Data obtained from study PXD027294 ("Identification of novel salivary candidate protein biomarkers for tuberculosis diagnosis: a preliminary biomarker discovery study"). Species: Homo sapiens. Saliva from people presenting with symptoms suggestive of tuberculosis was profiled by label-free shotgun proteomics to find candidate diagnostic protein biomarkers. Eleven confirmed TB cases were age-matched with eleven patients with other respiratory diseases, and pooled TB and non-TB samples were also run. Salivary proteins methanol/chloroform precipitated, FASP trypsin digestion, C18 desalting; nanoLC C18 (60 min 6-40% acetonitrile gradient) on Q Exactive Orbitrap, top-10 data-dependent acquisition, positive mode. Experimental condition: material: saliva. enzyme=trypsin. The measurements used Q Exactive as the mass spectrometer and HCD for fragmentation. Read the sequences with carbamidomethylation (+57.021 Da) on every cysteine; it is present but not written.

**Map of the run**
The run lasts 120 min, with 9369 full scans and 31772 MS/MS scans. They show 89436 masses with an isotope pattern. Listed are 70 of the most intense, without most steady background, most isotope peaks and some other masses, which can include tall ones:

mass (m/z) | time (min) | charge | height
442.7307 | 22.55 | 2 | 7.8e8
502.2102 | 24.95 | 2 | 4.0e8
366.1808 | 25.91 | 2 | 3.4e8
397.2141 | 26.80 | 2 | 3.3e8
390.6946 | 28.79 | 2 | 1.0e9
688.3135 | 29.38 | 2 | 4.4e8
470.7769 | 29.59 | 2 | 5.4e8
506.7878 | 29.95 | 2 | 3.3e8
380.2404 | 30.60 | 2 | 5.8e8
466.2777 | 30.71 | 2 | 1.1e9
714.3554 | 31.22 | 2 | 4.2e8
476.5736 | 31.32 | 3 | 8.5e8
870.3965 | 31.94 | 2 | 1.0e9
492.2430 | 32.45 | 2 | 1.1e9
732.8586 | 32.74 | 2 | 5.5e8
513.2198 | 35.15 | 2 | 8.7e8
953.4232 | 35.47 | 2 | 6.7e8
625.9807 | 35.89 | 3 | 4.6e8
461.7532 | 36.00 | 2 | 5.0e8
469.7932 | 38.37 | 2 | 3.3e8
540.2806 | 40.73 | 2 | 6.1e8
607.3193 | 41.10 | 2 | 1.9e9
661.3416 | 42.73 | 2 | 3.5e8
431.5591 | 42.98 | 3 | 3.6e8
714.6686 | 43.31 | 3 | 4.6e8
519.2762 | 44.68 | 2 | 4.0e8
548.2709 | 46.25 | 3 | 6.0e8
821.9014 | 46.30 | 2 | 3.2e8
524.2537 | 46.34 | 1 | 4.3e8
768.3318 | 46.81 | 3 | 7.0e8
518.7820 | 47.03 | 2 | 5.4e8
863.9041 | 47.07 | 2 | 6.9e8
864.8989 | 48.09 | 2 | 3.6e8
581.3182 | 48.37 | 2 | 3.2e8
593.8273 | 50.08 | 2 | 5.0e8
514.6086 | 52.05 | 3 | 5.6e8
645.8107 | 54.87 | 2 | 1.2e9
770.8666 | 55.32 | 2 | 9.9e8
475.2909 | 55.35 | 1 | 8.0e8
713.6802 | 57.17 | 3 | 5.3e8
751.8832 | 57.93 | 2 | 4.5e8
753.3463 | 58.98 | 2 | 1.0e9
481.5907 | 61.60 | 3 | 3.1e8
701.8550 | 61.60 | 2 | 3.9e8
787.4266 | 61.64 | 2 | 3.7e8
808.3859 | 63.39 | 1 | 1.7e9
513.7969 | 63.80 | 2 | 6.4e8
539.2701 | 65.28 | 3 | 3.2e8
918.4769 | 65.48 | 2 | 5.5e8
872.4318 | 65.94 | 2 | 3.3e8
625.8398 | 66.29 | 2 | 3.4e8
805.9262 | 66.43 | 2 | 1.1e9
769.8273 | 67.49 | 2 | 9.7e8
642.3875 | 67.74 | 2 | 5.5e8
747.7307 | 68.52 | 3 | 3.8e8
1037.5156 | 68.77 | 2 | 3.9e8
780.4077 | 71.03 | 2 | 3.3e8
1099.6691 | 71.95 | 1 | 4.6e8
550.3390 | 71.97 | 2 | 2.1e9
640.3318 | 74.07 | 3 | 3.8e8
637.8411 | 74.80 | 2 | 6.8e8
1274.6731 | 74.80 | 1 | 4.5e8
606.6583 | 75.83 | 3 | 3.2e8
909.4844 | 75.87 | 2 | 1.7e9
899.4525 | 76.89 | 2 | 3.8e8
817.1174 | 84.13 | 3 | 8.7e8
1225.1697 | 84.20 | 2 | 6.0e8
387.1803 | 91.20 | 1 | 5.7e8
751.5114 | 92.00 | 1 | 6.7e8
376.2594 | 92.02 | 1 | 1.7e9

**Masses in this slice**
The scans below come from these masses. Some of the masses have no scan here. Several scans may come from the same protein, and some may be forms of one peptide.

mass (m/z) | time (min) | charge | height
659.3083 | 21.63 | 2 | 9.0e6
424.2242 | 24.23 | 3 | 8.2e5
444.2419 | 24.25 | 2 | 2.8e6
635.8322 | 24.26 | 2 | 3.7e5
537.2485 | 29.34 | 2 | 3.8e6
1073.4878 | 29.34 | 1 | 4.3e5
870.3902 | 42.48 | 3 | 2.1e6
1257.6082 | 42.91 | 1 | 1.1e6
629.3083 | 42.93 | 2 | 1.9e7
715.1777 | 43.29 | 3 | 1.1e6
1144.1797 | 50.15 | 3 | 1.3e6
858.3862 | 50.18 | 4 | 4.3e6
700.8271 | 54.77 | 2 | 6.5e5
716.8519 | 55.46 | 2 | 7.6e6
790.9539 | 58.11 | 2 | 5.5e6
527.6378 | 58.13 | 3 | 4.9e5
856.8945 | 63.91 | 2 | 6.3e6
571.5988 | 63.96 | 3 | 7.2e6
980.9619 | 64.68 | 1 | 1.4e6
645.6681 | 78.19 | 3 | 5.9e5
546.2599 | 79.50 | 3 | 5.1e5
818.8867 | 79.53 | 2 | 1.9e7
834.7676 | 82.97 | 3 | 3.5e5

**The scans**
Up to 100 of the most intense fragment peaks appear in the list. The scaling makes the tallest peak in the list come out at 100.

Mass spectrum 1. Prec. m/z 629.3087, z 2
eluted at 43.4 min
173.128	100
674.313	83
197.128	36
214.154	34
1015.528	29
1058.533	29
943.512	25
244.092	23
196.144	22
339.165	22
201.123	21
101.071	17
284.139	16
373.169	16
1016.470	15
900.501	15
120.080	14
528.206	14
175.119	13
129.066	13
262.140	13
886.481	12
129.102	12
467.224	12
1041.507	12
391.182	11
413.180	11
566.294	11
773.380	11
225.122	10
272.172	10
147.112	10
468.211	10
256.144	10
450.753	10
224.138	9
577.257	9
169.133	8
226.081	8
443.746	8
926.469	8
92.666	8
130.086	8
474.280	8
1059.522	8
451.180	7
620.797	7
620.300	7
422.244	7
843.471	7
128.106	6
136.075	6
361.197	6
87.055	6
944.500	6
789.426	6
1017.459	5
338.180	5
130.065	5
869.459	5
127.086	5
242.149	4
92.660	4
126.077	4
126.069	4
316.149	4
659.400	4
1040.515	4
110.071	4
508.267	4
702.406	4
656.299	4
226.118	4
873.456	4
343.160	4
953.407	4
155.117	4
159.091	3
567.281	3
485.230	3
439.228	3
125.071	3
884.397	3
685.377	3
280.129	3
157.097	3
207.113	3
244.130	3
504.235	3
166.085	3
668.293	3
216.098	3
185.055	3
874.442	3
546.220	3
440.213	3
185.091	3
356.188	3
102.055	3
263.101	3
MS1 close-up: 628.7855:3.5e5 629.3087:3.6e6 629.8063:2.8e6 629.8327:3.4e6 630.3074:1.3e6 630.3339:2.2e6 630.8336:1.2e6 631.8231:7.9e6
Peak labels:
- 87.055: immonium N
- 101.071: a1
- 102.055: immonium E
- 129.102: y1-H2O
- 130.086: y1-NH3
- 147.112: y1
- 159.091: immonium W
- 214.154: a2
- 224.138: b2-H2O
- 225.122: b2-NH3
- 242.149: b2
- 244.130: y2-H2O
- 262.140: y2
- 338.180: b3-H2O
- 339.165: b3-NH3
- 343.160: int(NEV)
- 356.188: b3
- 373.169: y3-H2O
- 391.182: y3
- 413.180: int(PWE)
- 440.213: int(NEVP)
- 467.224: b4-H2O
- 468.211: b4-NH3
- 485.230: b4
- 528.206: int(PWED)
- 566.294: b5-H2O
- 567.281: b5-NH3
- 577.257: y4
- 620.300: p-H2O++
- 620.797: p-NH3++
- 656.299: y5-H2O
- 674.313: y5
- 773.380: y6
- 1016.470: y8
Peptide: QINEVPWEDK
Match confidence: 99%
Close rivals: n/a

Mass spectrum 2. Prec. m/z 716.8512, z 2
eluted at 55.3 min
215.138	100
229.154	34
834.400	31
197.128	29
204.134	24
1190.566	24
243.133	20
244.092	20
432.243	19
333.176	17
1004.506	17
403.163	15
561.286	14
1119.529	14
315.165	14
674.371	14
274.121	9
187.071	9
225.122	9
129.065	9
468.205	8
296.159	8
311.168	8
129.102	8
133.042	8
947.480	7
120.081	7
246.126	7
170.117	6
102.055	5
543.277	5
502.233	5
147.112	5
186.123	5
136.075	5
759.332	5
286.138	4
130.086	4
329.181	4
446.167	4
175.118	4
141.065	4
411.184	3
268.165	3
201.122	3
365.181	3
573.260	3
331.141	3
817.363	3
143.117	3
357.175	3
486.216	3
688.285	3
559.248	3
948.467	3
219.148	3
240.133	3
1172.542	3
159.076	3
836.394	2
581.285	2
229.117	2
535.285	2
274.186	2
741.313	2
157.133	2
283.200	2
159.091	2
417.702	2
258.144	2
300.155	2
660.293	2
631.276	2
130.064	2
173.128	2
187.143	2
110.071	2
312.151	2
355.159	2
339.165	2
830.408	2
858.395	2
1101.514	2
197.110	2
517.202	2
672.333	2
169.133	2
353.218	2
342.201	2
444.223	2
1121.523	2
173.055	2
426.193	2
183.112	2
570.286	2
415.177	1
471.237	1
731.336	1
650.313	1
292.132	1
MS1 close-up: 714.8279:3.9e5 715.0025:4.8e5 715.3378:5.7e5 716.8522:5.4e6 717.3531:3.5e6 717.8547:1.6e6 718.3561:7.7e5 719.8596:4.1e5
Peak labels:
- 102.055: a1
- 129.102: y1-H2O
- 130.086: y1-NH3
- 133.042: immonium C(cam)
- 147.112: y1
- 159.076: int(AD-CO)
- 173.055: int(DG)
- 186.123: y2-H2O
- 187.071: int(AD)
- 201.122: int(EV-CO)
- 204.134: y2
- 215.138: a2
- 225.122: b2-H2O
- 229.117: int(EV)
- 243.133: b2
- 244.092: int(ADG)
- 246.126: int(LC-CO)
- 274.121: int(LC)
- 286.138: int(DGL)
- 296.159: b3-H2O
- 300.155: int(IAD)
- 315.165: y3-H2O
- 331.141: int(GLC)
- 333.176: y3
- 342.201: int(LEV)
- 357.175: int(IADG)
- 403.163: int(CLE)
- 411.184: b4-H2O
- 415.177: int(EVEG)
- 417.702: y7++
- 432.243: y4
- 444.223: int(GLCL)
- 446.167: int(DGLC)
- 468.205: b5-H2O
- 486.216: b5
- 502.233: int(CLEV)
- 543.277: y5-H2O
- 561.286: y5
- 581.285: b6-H2O
- 674.371: y6
- 731.336: a7
- 741.313: b7-H2O
- 759.332: b7
- 834.400: y7
- 947.480: y8
- 1004.506: y9
- 1101.514: y10-H2O
- 1119.529: y10
- 1190.566: y11
Peptide: EIADGLCLEVEGK
Match confidence: 99%
Close rivals: n/a

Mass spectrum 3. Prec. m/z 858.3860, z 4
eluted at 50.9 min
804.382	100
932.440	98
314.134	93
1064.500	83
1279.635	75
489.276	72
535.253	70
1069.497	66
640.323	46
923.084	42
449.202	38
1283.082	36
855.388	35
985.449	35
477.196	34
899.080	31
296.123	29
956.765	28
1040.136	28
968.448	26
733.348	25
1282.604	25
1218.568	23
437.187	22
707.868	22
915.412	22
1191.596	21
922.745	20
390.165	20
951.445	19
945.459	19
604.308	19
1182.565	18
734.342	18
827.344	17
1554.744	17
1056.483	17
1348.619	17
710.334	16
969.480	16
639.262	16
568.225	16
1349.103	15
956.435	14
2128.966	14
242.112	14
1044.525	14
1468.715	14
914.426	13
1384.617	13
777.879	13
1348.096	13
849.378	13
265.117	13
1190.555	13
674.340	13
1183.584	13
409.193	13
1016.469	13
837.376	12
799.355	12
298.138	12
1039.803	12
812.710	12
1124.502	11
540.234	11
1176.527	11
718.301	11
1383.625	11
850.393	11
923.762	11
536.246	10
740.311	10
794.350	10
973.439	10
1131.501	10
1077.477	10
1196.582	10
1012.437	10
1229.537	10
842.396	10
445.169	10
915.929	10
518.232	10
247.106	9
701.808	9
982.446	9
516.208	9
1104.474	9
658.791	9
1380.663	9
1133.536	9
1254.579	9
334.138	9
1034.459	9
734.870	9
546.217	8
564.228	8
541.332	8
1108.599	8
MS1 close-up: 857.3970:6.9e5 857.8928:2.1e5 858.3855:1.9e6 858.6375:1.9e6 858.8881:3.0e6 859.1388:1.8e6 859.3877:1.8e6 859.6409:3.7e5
Peak labels:
- 296.123: b3-H2O
- 298.138: int(PEA)
- 314.134: b3
- 390.165: int(PEY)
- 449.202: a4
- 477.196: b4
- 489.276: y4
- 535.253: y9++
- 546.217: b5-H2O
- 564.228: b5
- 604.308: y5
- 640.323: y11++
- 718.301: b7-H2O
- 733.348: y6
- 777.879: y14++
- 804.382: y7
- 812.710: y23+++
- 842.396: y15++
- 855.388: y25+++
- 899.080: y26+++
- 914.426: y8-H2O
- 915.412: y8-NH3
- 915.929: y16++
- 922.745: y27+++
- 923.084: y27+++ isotope
- 932.440: y8
- 951.445: y17++
- 956.435: y28+++
- 956.765: y28+++ isotope
- 985.449: y29+++
- 1039.803: y30+++
- 1040.136: y30+++ isotope
- 1064.500: y19++
- 1069.497: y9
- 1124.502: y20-NH3++
- 1182.565: y10
- 1218.568: y23++
- 1279.635: y11
- 1282.604: y25++
- 1348.096: y26++
- 1380.663: y12
- 1383.625: y27++
- 1554.744: y14
Peptide: SPEYSTAMGAGGGHPEAFESSTPLHQAEDSQVR
Match confidence: 99%
Close rivals: n/a

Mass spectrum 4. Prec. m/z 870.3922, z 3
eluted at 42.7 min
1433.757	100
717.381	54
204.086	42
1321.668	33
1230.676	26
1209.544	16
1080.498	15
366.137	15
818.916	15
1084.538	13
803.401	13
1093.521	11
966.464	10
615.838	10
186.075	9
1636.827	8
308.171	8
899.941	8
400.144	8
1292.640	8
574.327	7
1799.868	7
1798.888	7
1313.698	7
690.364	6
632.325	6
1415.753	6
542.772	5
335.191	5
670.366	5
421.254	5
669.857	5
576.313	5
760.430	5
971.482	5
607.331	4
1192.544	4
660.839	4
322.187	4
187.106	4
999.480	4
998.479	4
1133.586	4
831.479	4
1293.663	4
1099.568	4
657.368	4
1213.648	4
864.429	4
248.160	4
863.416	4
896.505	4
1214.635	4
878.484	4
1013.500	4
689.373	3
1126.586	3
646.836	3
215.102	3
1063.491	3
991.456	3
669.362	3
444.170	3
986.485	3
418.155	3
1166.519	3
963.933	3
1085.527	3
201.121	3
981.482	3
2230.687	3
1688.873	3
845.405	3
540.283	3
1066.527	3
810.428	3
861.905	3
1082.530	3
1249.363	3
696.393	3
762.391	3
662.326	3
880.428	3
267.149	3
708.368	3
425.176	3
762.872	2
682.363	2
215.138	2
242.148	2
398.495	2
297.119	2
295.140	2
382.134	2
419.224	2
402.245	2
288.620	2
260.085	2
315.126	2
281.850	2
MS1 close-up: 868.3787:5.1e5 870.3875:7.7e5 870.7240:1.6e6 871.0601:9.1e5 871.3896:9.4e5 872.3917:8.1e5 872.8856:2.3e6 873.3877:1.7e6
Peak labels:
- 186.075: ox HexNAc-H2O
- 201.121: int(IS)
- 204.086: ox HexNAc
- 215.138: int(TI)
- 248.160: y2
- 308.171: b3
- 335.191: y3
- 366.137: ox HexHexNAc
- 421.254: b4
- 615.838: Y0++
- 682.363: b6
- 696.393: y6
- 717.381: Y1++
- 810.428: y7
- 818.916: Y2++
- 878.484: b8-H2O
- 899.941: Y3++
- 1230.676: Y0
- 1433.757: Y1
- 1636.827: Y2
- 1798.888: Y3
Peptide: LGHIN(+1378.48)FTISTK
Match confidence: 90%
Close rivals: n/a

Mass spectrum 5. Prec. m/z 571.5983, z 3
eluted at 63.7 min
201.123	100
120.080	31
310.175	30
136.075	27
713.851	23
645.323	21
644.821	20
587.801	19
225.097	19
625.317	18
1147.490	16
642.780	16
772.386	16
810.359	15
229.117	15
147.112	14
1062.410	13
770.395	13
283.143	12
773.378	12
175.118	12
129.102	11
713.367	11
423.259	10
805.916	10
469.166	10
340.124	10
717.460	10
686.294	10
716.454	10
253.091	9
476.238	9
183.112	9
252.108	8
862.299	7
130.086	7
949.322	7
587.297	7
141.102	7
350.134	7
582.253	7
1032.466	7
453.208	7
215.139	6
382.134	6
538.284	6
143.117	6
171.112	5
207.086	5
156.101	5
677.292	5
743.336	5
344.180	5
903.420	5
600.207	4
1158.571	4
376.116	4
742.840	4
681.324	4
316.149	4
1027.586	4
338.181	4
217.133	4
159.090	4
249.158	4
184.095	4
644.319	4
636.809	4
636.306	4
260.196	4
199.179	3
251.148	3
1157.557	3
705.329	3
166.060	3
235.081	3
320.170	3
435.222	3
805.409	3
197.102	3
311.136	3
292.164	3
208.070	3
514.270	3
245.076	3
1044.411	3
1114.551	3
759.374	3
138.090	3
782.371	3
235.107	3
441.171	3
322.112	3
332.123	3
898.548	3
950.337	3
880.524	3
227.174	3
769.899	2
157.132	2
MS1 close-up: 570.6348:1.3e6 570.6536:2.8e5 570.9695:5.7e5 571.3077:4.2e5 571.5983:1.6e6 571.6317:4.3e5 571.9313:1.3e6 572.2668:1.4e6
Peak labels:
- 120.080: immonium F
- 129.102: y1-H2O
- 130.086: y1-NH3
- 136.075: immonium Y
- 147.112: y1
- 197.102: int(SH-CO)
- 199.179: int(LI-CO)
- 201.123: a2
- 207.086: int(SH-H2O)
- 225.097: int(SH)
- 227.174: int(LI)
- 229.117: b2
- 235.107: int(FS)
- 245.076: int(DE)
- 253.091: int(HD)
- 292.164: y2-H2O
- 310.175: y2
- 316.149: int(SDI)
- 320.170: int(ISH-H2O)
- 322.112: int(SHD-H2O)
- 332.123: int(FSD-H2O)
- 338.181: int(ISH)
- 340.124: int(SHD)
- 350.134: int(FSD)
- 376.116: int(DEM)
- 382.134: int(HDE)
- 423.259: y3
- 453.208: int(ISHD)
- 469.166: int(SHDE)
- 538.284: y4
- 625.317: y5
- 642.780: y10++
- 677.292: y11-H2O++
- 681.324: b6
- 686.294: y11++
- 742.840: y12++
- 743.336: y12++ isotope
- 772.386: y6
- 810.359: b7
- 903.420: y7
- 1032.466: y8
- 1147.490: y9
Peptide: DLISHDEMFSDIYK
Match confidence: 99%
Close rivals: n/a

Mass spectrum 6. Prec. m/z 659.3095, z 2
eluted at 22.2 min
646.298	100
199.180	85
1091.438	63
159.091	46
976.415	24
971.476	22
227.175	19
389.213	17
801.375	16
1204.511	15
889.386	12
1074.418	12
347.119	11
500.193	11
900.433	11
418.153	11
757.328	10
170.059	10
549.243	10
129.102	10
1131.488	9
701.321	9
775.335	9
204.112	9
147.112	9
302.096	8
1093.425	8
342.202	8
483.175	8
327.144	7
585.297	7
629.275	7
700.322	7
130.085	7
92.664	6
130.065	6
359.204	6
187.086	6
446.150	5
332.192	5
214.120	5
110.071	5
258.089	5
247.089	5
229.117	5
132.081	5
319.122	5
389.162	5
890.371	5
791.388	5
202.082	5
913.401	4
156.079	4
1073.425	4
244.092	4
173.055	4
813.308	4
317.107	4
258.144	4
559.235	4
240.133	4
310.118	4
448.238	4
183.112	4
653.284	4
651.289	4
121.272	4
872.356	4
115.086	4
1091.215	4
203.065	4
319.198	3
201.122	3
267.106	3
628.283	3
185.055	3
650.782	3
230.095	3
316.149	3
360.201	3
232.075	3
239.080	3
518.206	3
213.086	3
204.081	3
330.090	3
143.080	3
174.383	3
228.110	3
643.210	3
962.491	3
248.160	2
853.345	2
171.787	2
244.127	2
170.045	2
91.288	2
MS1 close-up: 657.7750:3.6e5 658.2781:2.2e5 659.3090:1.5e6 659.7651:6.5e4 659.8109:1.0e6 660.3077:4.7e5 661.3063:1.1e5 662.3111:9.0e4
Peak labels:
- 129.102: y1-H2O
- 130.085: y1-NH3
- 147.112: y1
- 185.055: int(DS-H2O)
- 199.180: a2
- 201.122: int(LD-CO)
- 202.082: int(SN)
- 203.065: int(DS)
- 227.175: b2
- 229.117: int(LD)
- 230.095: int(PC-CO)
- 244.092: int(NE)
- 258.089: int(PC)
- 258.144: y2-NH3
- 316.149: int(LDS)
- 317.107: int(DSN)
- 332.192: y3
- 342.202: b3
- 389.213: y4
- 446.150: int(DSNE)
- 500.193: int(PCGGQ)
- 549.243: y5
- 629.275: y6-NH3
- 646.298: y6
- 757.328: y7-H2O
- 775.335: y7
- 872.356: y8-NH3
- 889.386: y8
- 976.415: y9
- 1073.425: y10-H2O
- 1074.418: y10-NH3
- 1091.438: y10
- 1204.511: y11
Peptide: ILDSNEPCGGQK
Match confidence: 99%
Close rivals: n/a

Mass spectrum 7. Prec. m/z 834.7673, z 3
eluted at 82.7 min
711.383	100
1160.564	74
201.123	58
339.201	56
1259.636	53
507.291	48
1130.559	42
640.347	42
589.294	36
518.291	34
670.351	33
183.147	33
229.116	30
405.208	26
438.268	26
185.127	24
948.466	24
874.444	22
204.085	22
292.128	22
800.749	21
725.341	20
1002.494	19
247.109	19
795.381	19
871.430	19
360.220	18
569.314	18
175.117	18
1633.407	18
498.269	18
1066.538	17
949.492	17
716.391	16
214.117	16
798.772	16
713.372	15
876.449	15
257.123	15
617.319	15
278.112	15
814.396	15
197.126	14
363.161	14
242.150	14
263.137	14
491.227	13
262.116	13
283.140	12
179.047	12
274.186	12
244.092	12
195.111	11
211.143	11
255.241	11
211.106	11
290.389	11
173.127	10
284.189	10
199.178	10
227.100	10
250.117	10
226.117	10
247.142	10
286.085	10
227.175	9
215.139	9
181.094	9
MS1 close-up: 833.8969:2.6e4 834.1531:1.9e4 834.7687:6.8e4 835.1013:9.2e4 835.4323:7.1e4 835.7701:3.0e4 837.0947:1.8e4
Peak labels:
- 183.147: a2
- 211.143: b2
- 214.117: int(VN)
- 242.150: int(LQ)
- 250.117: int(NY-CO)
- 257.123: int(QQ)
- 262.116: int(FN)
- 278.112: int(NY)
- 292.128: int(YQ)
- 339.201: b3
- 360.220: y3
- 363.161: int(AYQ)
- 438.268: b4
- 507.291: y4
- 569.314: b5
- 640.347: b6
- 670.351: y5
- 711.383: b7
- 874.444: b8
- 1002.494: b9
- 1130.559: b10
- 1160.564: y10
- 1259.636: y11
Peptide: PLQVMAAYQQIVGGVNYYFNVK
Match confidence: 99%
Close rivals: n/a

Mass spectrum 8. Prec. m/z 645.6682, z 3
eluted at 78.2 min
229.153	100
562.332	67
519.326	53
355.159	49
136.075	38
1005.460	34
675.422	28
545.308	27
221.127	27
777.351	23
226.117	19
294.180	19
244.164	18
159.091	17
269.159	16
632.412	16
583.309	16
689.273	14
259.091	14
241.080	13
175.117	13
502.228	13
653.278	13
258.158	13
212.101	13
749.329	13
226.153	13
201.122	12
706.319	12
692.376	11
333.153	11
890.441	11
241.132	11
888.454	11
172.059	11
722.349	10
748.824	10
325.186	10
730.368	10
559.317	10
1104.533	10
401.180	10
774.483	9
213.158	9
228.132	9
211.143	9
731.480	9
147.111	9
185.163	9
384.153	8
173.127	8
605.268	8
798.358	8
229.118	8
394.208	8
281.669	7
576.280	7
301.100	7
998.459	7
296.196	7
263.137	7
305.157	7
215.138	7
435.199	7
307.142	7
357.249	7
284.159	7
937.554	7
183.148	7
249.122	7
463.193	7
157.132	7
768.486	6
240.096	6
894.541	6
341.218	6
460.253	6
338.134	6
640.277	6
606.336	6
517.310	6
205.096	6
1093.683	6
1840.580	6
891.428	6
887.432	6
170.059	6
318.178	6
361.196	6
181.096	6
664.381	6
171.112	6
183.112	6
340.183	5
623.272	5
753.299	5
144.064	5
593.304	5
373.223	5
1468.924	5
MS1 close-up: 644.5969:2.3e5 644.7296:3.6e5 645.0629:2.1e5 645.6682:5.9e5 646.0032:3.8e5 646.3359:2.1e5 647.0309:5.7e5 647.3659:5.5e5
Peak labels:
- 136.075: immonium Y
- 147.111: y1
- 221.127: a2
- 249.122: b2
- 281.669: y4++
- 294.180: y2
- 545.308: y4-NH3
- 562.332: y4
- 623.272: b6-H2O
- 675.422: y5
- 722.349: b7-H2O
- 774.483: y6
- 937.554: y7
Peptide: TFGTFSVEEYVLPK(+43.01)FK
Match confidence: 40%
Close rivals: n/a

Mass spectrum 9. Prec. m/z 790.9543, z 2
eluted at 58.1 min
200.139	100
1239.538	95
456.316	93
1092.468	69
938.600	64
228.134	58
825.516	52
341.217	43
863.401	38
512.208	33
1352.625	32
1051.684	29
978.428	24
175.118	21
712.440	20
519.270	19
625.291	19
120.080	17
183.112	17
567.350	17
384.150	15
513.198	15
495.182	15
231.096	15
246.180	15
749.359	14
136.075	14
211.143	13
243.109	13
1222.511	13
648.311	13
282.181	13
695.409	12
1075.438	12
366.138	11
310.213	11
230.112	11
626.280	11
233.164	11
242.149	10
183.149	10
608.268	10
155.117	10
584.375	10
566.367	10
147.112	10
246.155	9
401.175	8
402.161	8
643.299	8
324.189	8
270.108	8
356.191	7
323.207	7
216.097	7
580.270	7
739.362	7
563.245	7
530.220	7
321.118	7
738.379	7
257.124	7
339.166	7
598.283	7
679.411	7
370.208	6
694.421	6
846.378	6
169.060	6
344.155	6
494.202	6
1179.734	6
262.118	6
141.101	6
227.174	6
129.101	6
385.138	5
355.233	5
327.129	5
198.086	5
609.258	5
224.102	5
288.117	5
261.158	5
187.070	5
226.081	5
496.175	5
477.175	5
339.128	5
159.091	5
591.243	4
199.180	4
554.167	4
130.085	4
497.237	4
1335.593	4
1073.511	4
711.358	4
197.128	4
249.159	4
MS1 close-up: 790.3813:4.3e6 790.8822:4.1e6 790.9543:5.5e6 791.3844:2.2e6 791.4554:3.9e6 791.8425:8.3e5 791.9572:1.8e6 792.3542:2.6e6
Peak labels:
- 129.101: y1-H2O
- 130.085: y1-NH3
- 147.112: y1
- 169.060: b2-H2O
- 187.070: b2
- 246.180: y2
- 270.108: b3-H2O
- 288.117: b3
- 310.213: int(PLV)
- 344.155: int(TNQ)
- 355.233: int(QLL)
- 356.191: int(NQL)
- 370.208: int(LQQ)
- 384.150: b4-H2O
- 385.138: b4-NH3
- 401.175: int(GTNQ)
- 402.161: b4
- 456.316: y4
- 512.208: b5-H2O
- 513.198: b5-NH3
- 530.220: b5
- 567.350: y5-NH3
- 584.375: y5
- 625.291: b6-H2O
- 626.280: b6-NH3
- 643.299: b6
- 695.409: y6-NH3
- 712.440: y6
- 738.379: b7-H2O
- 739.362: b7-NH3
- 825.516: y7
- 938.600: y8
- 1051.684: y9
- 1179.734: y10
Peptide: EGTNQLLLQQPLVK
Match confidence: 99%
Close rivals: n/a

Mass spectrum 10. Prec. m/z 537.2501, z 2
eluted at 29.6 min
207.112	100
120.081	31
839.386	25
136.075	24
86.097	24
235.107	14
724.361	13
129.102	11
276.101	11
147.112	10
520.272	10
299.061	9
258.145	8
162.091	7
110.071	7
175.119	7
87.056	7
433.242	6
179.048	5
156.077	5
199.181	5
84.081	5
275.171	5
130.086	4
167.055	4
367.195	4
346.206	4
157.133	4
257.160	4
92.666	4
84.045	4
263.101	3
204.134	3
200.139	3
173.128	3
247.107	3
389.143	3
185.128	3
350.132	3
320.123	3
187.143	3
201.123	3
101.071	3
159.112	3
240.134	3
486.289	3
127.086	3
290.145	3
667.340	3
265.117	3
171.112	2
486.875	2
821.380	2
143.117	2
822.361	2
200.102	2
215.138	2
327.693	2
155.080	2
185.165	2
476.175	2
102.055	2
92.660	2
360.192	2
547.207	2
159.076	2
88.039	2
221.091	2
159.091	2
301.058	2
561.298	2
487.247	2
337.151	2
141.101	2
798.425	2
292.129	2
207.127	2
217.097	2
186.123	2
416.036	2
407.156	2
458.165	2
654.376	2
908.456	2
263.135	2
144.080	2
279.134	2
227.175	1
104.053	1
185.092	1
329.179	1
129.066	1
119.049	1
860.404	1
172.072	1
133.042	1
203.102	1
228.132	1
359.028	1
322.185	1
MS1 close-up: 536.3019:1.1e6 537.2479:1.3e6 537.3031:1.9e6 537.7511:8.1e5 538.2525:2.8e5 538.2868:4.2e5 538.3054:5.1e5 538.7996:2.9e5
Peak labels:
- 84.045: immonium Q-NH3
- 84.081: immonium K-NH3
- 88.039: immonium D
- 101.071: immonium Q
- 120.081: immonium F
- 129.102: y1-H2O
- 130.086: y1-NH3
- 147.112: y1
- 159.076: int(SA)
- 200.102: int(AQ)
- 207.112: a2
- 217.097: b2-H2O
- 235.107: b2
- 257.160: y2-H2O
- 258.145: y2-NH3
- 263.101: int(FD)
- 275.171: y2
- 292.129: int(GFS)
- 320.123: int(FDG)
- 329.179: y3-NH3
- 346.206: y3
- 350.132: b3
- 389.143: b4-H2O
- 407.156: b4
- 433.242: y4
- 520.272: y5
- 667.340: y6
- 724.361: y7
- 821.380: y8-H2O
- 822.361: y8-NH3
- 839.386: y8
Peptide: SFDGFSSAQK
Match confidence: 99%
Close rivals: n/a

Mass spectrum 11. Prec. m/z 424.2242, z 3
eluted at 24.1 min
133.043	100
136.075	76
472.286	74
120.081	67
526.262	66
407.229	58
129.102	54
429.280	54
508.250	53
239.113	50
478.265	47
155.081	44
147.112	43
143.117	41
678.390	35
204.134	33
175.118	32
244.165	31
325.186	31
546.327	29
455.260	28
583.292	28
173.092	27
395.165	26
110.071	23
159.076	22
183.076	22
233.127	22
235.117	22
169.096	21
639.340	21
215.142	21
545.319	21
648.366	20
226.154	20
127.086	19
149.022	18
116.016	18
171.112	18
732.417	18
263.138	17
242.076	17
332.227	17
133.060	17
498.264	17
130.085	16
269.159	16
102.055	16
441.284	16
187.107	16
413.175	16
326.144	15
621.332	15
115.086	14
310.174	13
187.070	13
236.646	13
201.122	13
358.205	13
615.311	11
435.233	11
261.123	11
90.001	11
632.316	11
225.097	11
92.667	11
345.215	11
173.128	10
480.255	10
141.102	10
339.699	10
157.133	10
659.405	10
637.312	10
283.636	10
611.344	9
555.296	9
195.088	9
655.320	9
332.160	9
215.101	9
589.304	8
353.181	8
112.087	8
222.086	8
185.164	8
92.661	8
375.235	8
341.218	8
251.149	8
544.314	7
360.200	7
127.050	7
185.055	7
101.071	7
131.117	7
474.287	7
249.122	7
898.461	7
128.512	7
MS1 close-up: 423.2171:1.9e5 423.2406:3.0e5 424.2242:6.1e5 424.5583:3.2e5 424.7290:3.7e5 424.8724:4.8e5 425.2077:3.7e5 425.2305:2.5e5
Peak labels:
- 110.071: immonium H
- 129.102: y1-H2O
- 130.085: y1-NH3
- 133.043: immonium C(cam)
- 147.112: y1
- 187.107: y2-NH3
- 204.134: y2
- 236.646: y4++
- 239.113: b2
- 326.144: b3
- 358.205: y3-NH3
- 375.235: y3
- 395.165: b4-H2O
- 413.175: b4
- 455.260: y4-NH3
- 472.286: y4
- 498.264: a5
- 508.250: b5-H2O
- 526.262: b5
- 621.332: b6-H2O
- 632.316: y5
- 639.340: b6
Peptide: THSSLLCPK(+43.01)GK
Match confidence: 90%
Close rivals: n/a

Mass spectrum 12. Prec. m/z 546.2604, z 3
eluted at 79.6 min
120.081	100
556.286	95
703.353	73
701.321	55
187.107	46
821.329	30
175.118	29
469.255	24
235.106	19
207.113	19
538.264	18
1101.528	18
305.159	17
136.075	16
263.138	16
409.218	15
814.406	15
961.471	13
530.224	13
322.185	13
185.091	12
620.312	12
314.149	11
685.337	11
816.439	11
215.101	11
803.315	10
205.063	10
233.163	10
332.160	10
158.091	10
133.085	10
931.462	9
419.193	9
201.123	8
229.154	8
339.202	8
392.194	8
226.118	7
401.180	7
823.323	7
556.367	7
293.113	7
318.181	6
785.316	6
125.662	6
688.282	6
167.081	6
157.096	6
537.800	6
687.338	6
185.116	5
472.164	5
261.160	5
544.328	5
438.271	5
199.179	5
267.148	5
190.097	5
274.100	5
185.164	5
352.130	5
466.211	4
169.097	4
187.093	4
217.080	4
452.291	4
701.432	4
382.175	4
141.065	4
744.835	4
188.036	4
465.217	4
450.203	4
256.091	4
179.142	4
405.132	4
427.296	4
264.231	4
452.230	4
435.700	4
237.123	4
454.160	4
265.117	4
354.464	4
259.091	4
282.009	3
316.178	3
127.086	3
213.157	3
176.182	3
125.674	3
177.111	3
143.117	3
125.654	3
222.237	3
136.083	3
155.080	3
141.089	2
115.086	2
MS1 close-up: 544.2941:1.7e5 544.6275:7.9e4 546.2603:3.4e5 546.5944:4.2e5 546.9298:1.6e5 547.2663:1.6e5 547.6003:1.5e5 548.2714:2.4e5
Peak labels:
- 120.081: immonium F
- 157.096: a2
- 158.091: y1-NH3
- 167.081: b2-H2O
- 175.118: y1
- 185.091: b2
- 207.113: int(SF-CO)
- 217.080: int(SE)
- 233.163: int(LF-CO)
- 235.106: int(SF)
- 256.091: int(SEG-H2O)
- 261.160: int(LF)
- 274.100: int(SEG)
- 305.159: y2-NH3
- 314.149: b3-H2O
- 322.185: y2
- 332.160: b3
- 382.175: int(FSF)
- 401.180: b4-H2O
- 419.193: b4
- 452.230: y3-NH3
- 469.255: y3
- 530.224: b5-H2O
- 556.286: y4
- 685.337: y5-H2O
- 703.353: y5
- 803.315: b8-H2O
- 816.439: y6
- 821.329: b8
- 931.462: y7
Peptide: PSFSEGTDLFSFFR
Match confidence: 99%
Close rivals: n/a

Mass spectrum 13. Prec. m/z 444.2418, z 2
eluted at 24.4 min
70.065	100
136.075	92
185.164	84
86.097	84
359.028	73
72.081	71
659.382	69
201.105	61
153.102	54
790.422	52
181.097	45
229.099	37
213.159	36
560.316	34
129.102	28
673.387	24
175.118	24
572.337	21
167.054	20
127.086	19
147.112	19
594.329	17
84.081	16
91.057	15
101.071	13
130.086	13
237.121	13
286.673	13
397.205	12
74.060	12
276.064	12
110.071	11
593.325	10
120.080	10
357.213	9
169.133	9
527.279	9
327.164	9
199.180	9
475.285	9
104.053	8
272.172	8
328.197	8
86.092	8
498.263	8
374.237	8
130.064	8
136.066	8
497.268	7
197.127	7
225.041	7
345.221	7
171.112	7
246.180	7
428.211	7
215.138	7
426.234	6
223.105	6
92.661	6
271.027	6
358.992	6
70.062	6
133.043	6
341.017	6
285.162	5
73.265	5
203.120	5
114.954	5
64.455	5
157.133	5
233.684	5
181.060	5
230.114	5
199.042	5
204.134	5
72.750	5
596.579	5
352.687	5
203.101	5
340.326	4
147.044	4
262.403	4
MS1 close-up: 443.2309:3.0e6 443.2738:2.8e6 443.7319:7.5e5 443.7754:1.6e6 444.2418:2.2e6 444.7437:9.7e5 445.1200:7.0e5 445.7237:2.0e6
Peak labels:
- 70.065: immonium P
- 72.081: immonium V
- 86.097: immonium L/I
- 101.071: immonium Q
- 104.053: immonium M
- 175.118: y1
- 201.105: a2
- 229.099: b2
- 328.197: y3-NH3
- 345.221: y3
- 560.316: y5
- 659.382: y6
- 790.422: y7
Peptide: PMVSQGLR
Match confidence: 95%
Close rivals: n/a

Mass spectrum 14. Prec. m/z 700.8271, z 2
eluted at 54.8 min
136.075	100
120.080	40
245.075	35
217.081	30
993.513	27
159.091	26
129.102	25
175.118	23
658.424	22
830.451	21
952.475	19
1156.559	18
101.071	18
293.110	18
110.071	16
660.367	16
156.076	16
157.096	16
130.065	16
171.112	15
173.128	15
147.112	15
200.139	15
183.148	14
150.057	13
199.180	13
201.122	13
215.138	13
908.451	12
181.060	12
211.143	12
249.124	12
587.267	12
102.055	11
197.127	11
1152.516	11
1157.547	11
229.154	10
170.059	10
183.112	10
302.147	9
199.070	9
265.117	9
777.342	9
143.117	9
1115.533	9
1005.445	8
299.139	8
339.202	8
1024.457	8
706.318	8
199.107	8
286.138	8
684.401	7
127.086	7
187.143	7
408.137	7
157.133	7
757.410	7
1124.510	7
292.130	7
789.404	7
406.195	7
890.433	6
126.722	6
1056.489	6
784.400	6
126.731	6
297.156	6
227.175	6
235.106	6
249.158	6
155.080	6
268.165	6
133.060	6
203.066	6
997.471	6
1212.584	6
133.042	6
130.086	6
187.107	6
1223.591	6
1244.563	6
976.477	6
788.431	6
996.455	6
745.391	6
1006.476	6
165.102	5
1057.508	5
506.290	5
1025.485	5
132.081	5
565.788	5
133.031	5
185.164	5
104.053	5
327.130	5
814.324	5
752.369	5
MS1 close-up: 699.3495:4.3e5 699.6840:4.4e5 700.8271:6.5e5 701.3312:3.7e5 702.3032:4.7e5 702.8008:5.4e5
Peak labels:
- 101.071: immonium Q
- 102.055: immonium E
- 104.053: immonium M
- 136.075: immonium Y
- 150.057: y1
- 217.081: a2
- 245.075: b2
- 249.124: y2
- 339.202: int(PLQ)
- 408.137: b3
- 814.324: b6
- 830.451: y7
- 976.477: y8-NH3
- 993.513: y8
- 1006.476: b8-H2O
- 1024.457: b8
- 1152.516: b9
- 1156.559: y9
Peptide: DEYYSRPLQVM
Match confidence: 99%
Close rivals: n/a

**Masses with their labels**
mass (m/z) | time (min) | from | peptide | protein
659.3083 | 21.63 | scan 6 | ILDSNEPCGGQK | A2ML1
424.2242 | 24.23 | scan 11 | THSSLLCPK(+43.01)GK | A2ML1
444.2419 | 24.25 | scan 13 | PMVSQGLR | A2ML1
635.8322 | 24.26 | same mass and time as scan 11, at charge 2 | THSSLLCPK(+43.01)GK | A2ML1
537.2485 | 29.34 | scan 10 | SFDGFSSAQK | HEBP2
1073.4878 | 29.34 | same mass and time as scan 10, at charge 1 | SFDGFSSAQK | HEBP2
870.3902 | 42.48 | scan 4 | LGHIN(+1378.48)FTISTK | A2ML1
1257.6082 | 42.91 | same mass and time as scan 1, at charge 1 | QINEVPWEDK | CST5
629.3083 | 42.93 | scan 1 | QINEVPWEDK | CST5
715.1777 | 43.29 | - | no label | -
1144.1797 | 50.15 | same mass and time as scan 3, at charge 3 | SPEYSTAMGAGGGHPEAFESSTPLHQAEDSQVR | A2ML1
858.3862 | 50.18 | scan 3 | SPEYSTAMGAGGGHPEAFESSTPLHQAEDSQVR | A2ML1
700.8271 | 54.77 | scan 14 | DEYYSRPLQVM | CST5
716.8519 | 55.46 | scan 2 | EIADGLCLEVEGK | TPT1
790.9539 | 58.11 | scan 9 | EGTNQLLLQQPLVK | A2ML1
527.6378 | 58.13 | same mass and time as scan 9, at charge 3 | EGTNQLLLQQPLVK | A2ML1
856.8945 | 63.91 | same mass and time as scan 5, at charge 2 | DLISHDEMFSDIYK | TPT1
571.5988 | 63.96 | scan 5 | DLISHDEMFSDIYK | TPT1
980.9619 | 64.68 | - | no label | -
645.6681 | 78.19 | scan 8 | TFGTFSVEEYVLPK(+43.01)FK (only a guess) | A2ML1, if the peptide is right
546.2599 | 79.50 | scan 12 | PSFSEGTDLFSFFR | A2ML1
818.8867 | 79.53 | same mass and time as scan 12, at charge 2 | PSFSEGTDLFSFFR | A2ML1
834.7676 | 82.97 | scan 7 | PLQVMAAYQQIVGGVNYYFNVK | CST5

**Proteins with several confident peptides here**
- Scans 1, 7 and 14: 3 peptides of Cystatin-D (CST5, P28325). These scans cover residues 62-89 and 122-131 of its 142 residues.
- Scans 2 and 5: 2 peptides of Translationally-controlled tumor protein (TPT1, P13693). These scans cover residues 6-19 and 22-34 of its 172 residues.
- Scans 3, 4, 6, 9, 11, 12 and 13: 7 peptides of Alpha-2-macroglobulin-like protein 1 (A2ML1, A8K2U0). These scans cover residues 663-676, 698-730, 863-885, 913-923, 1115-1122 and 1379-1392 of its 1454 residues. Scan 8 may belong here too.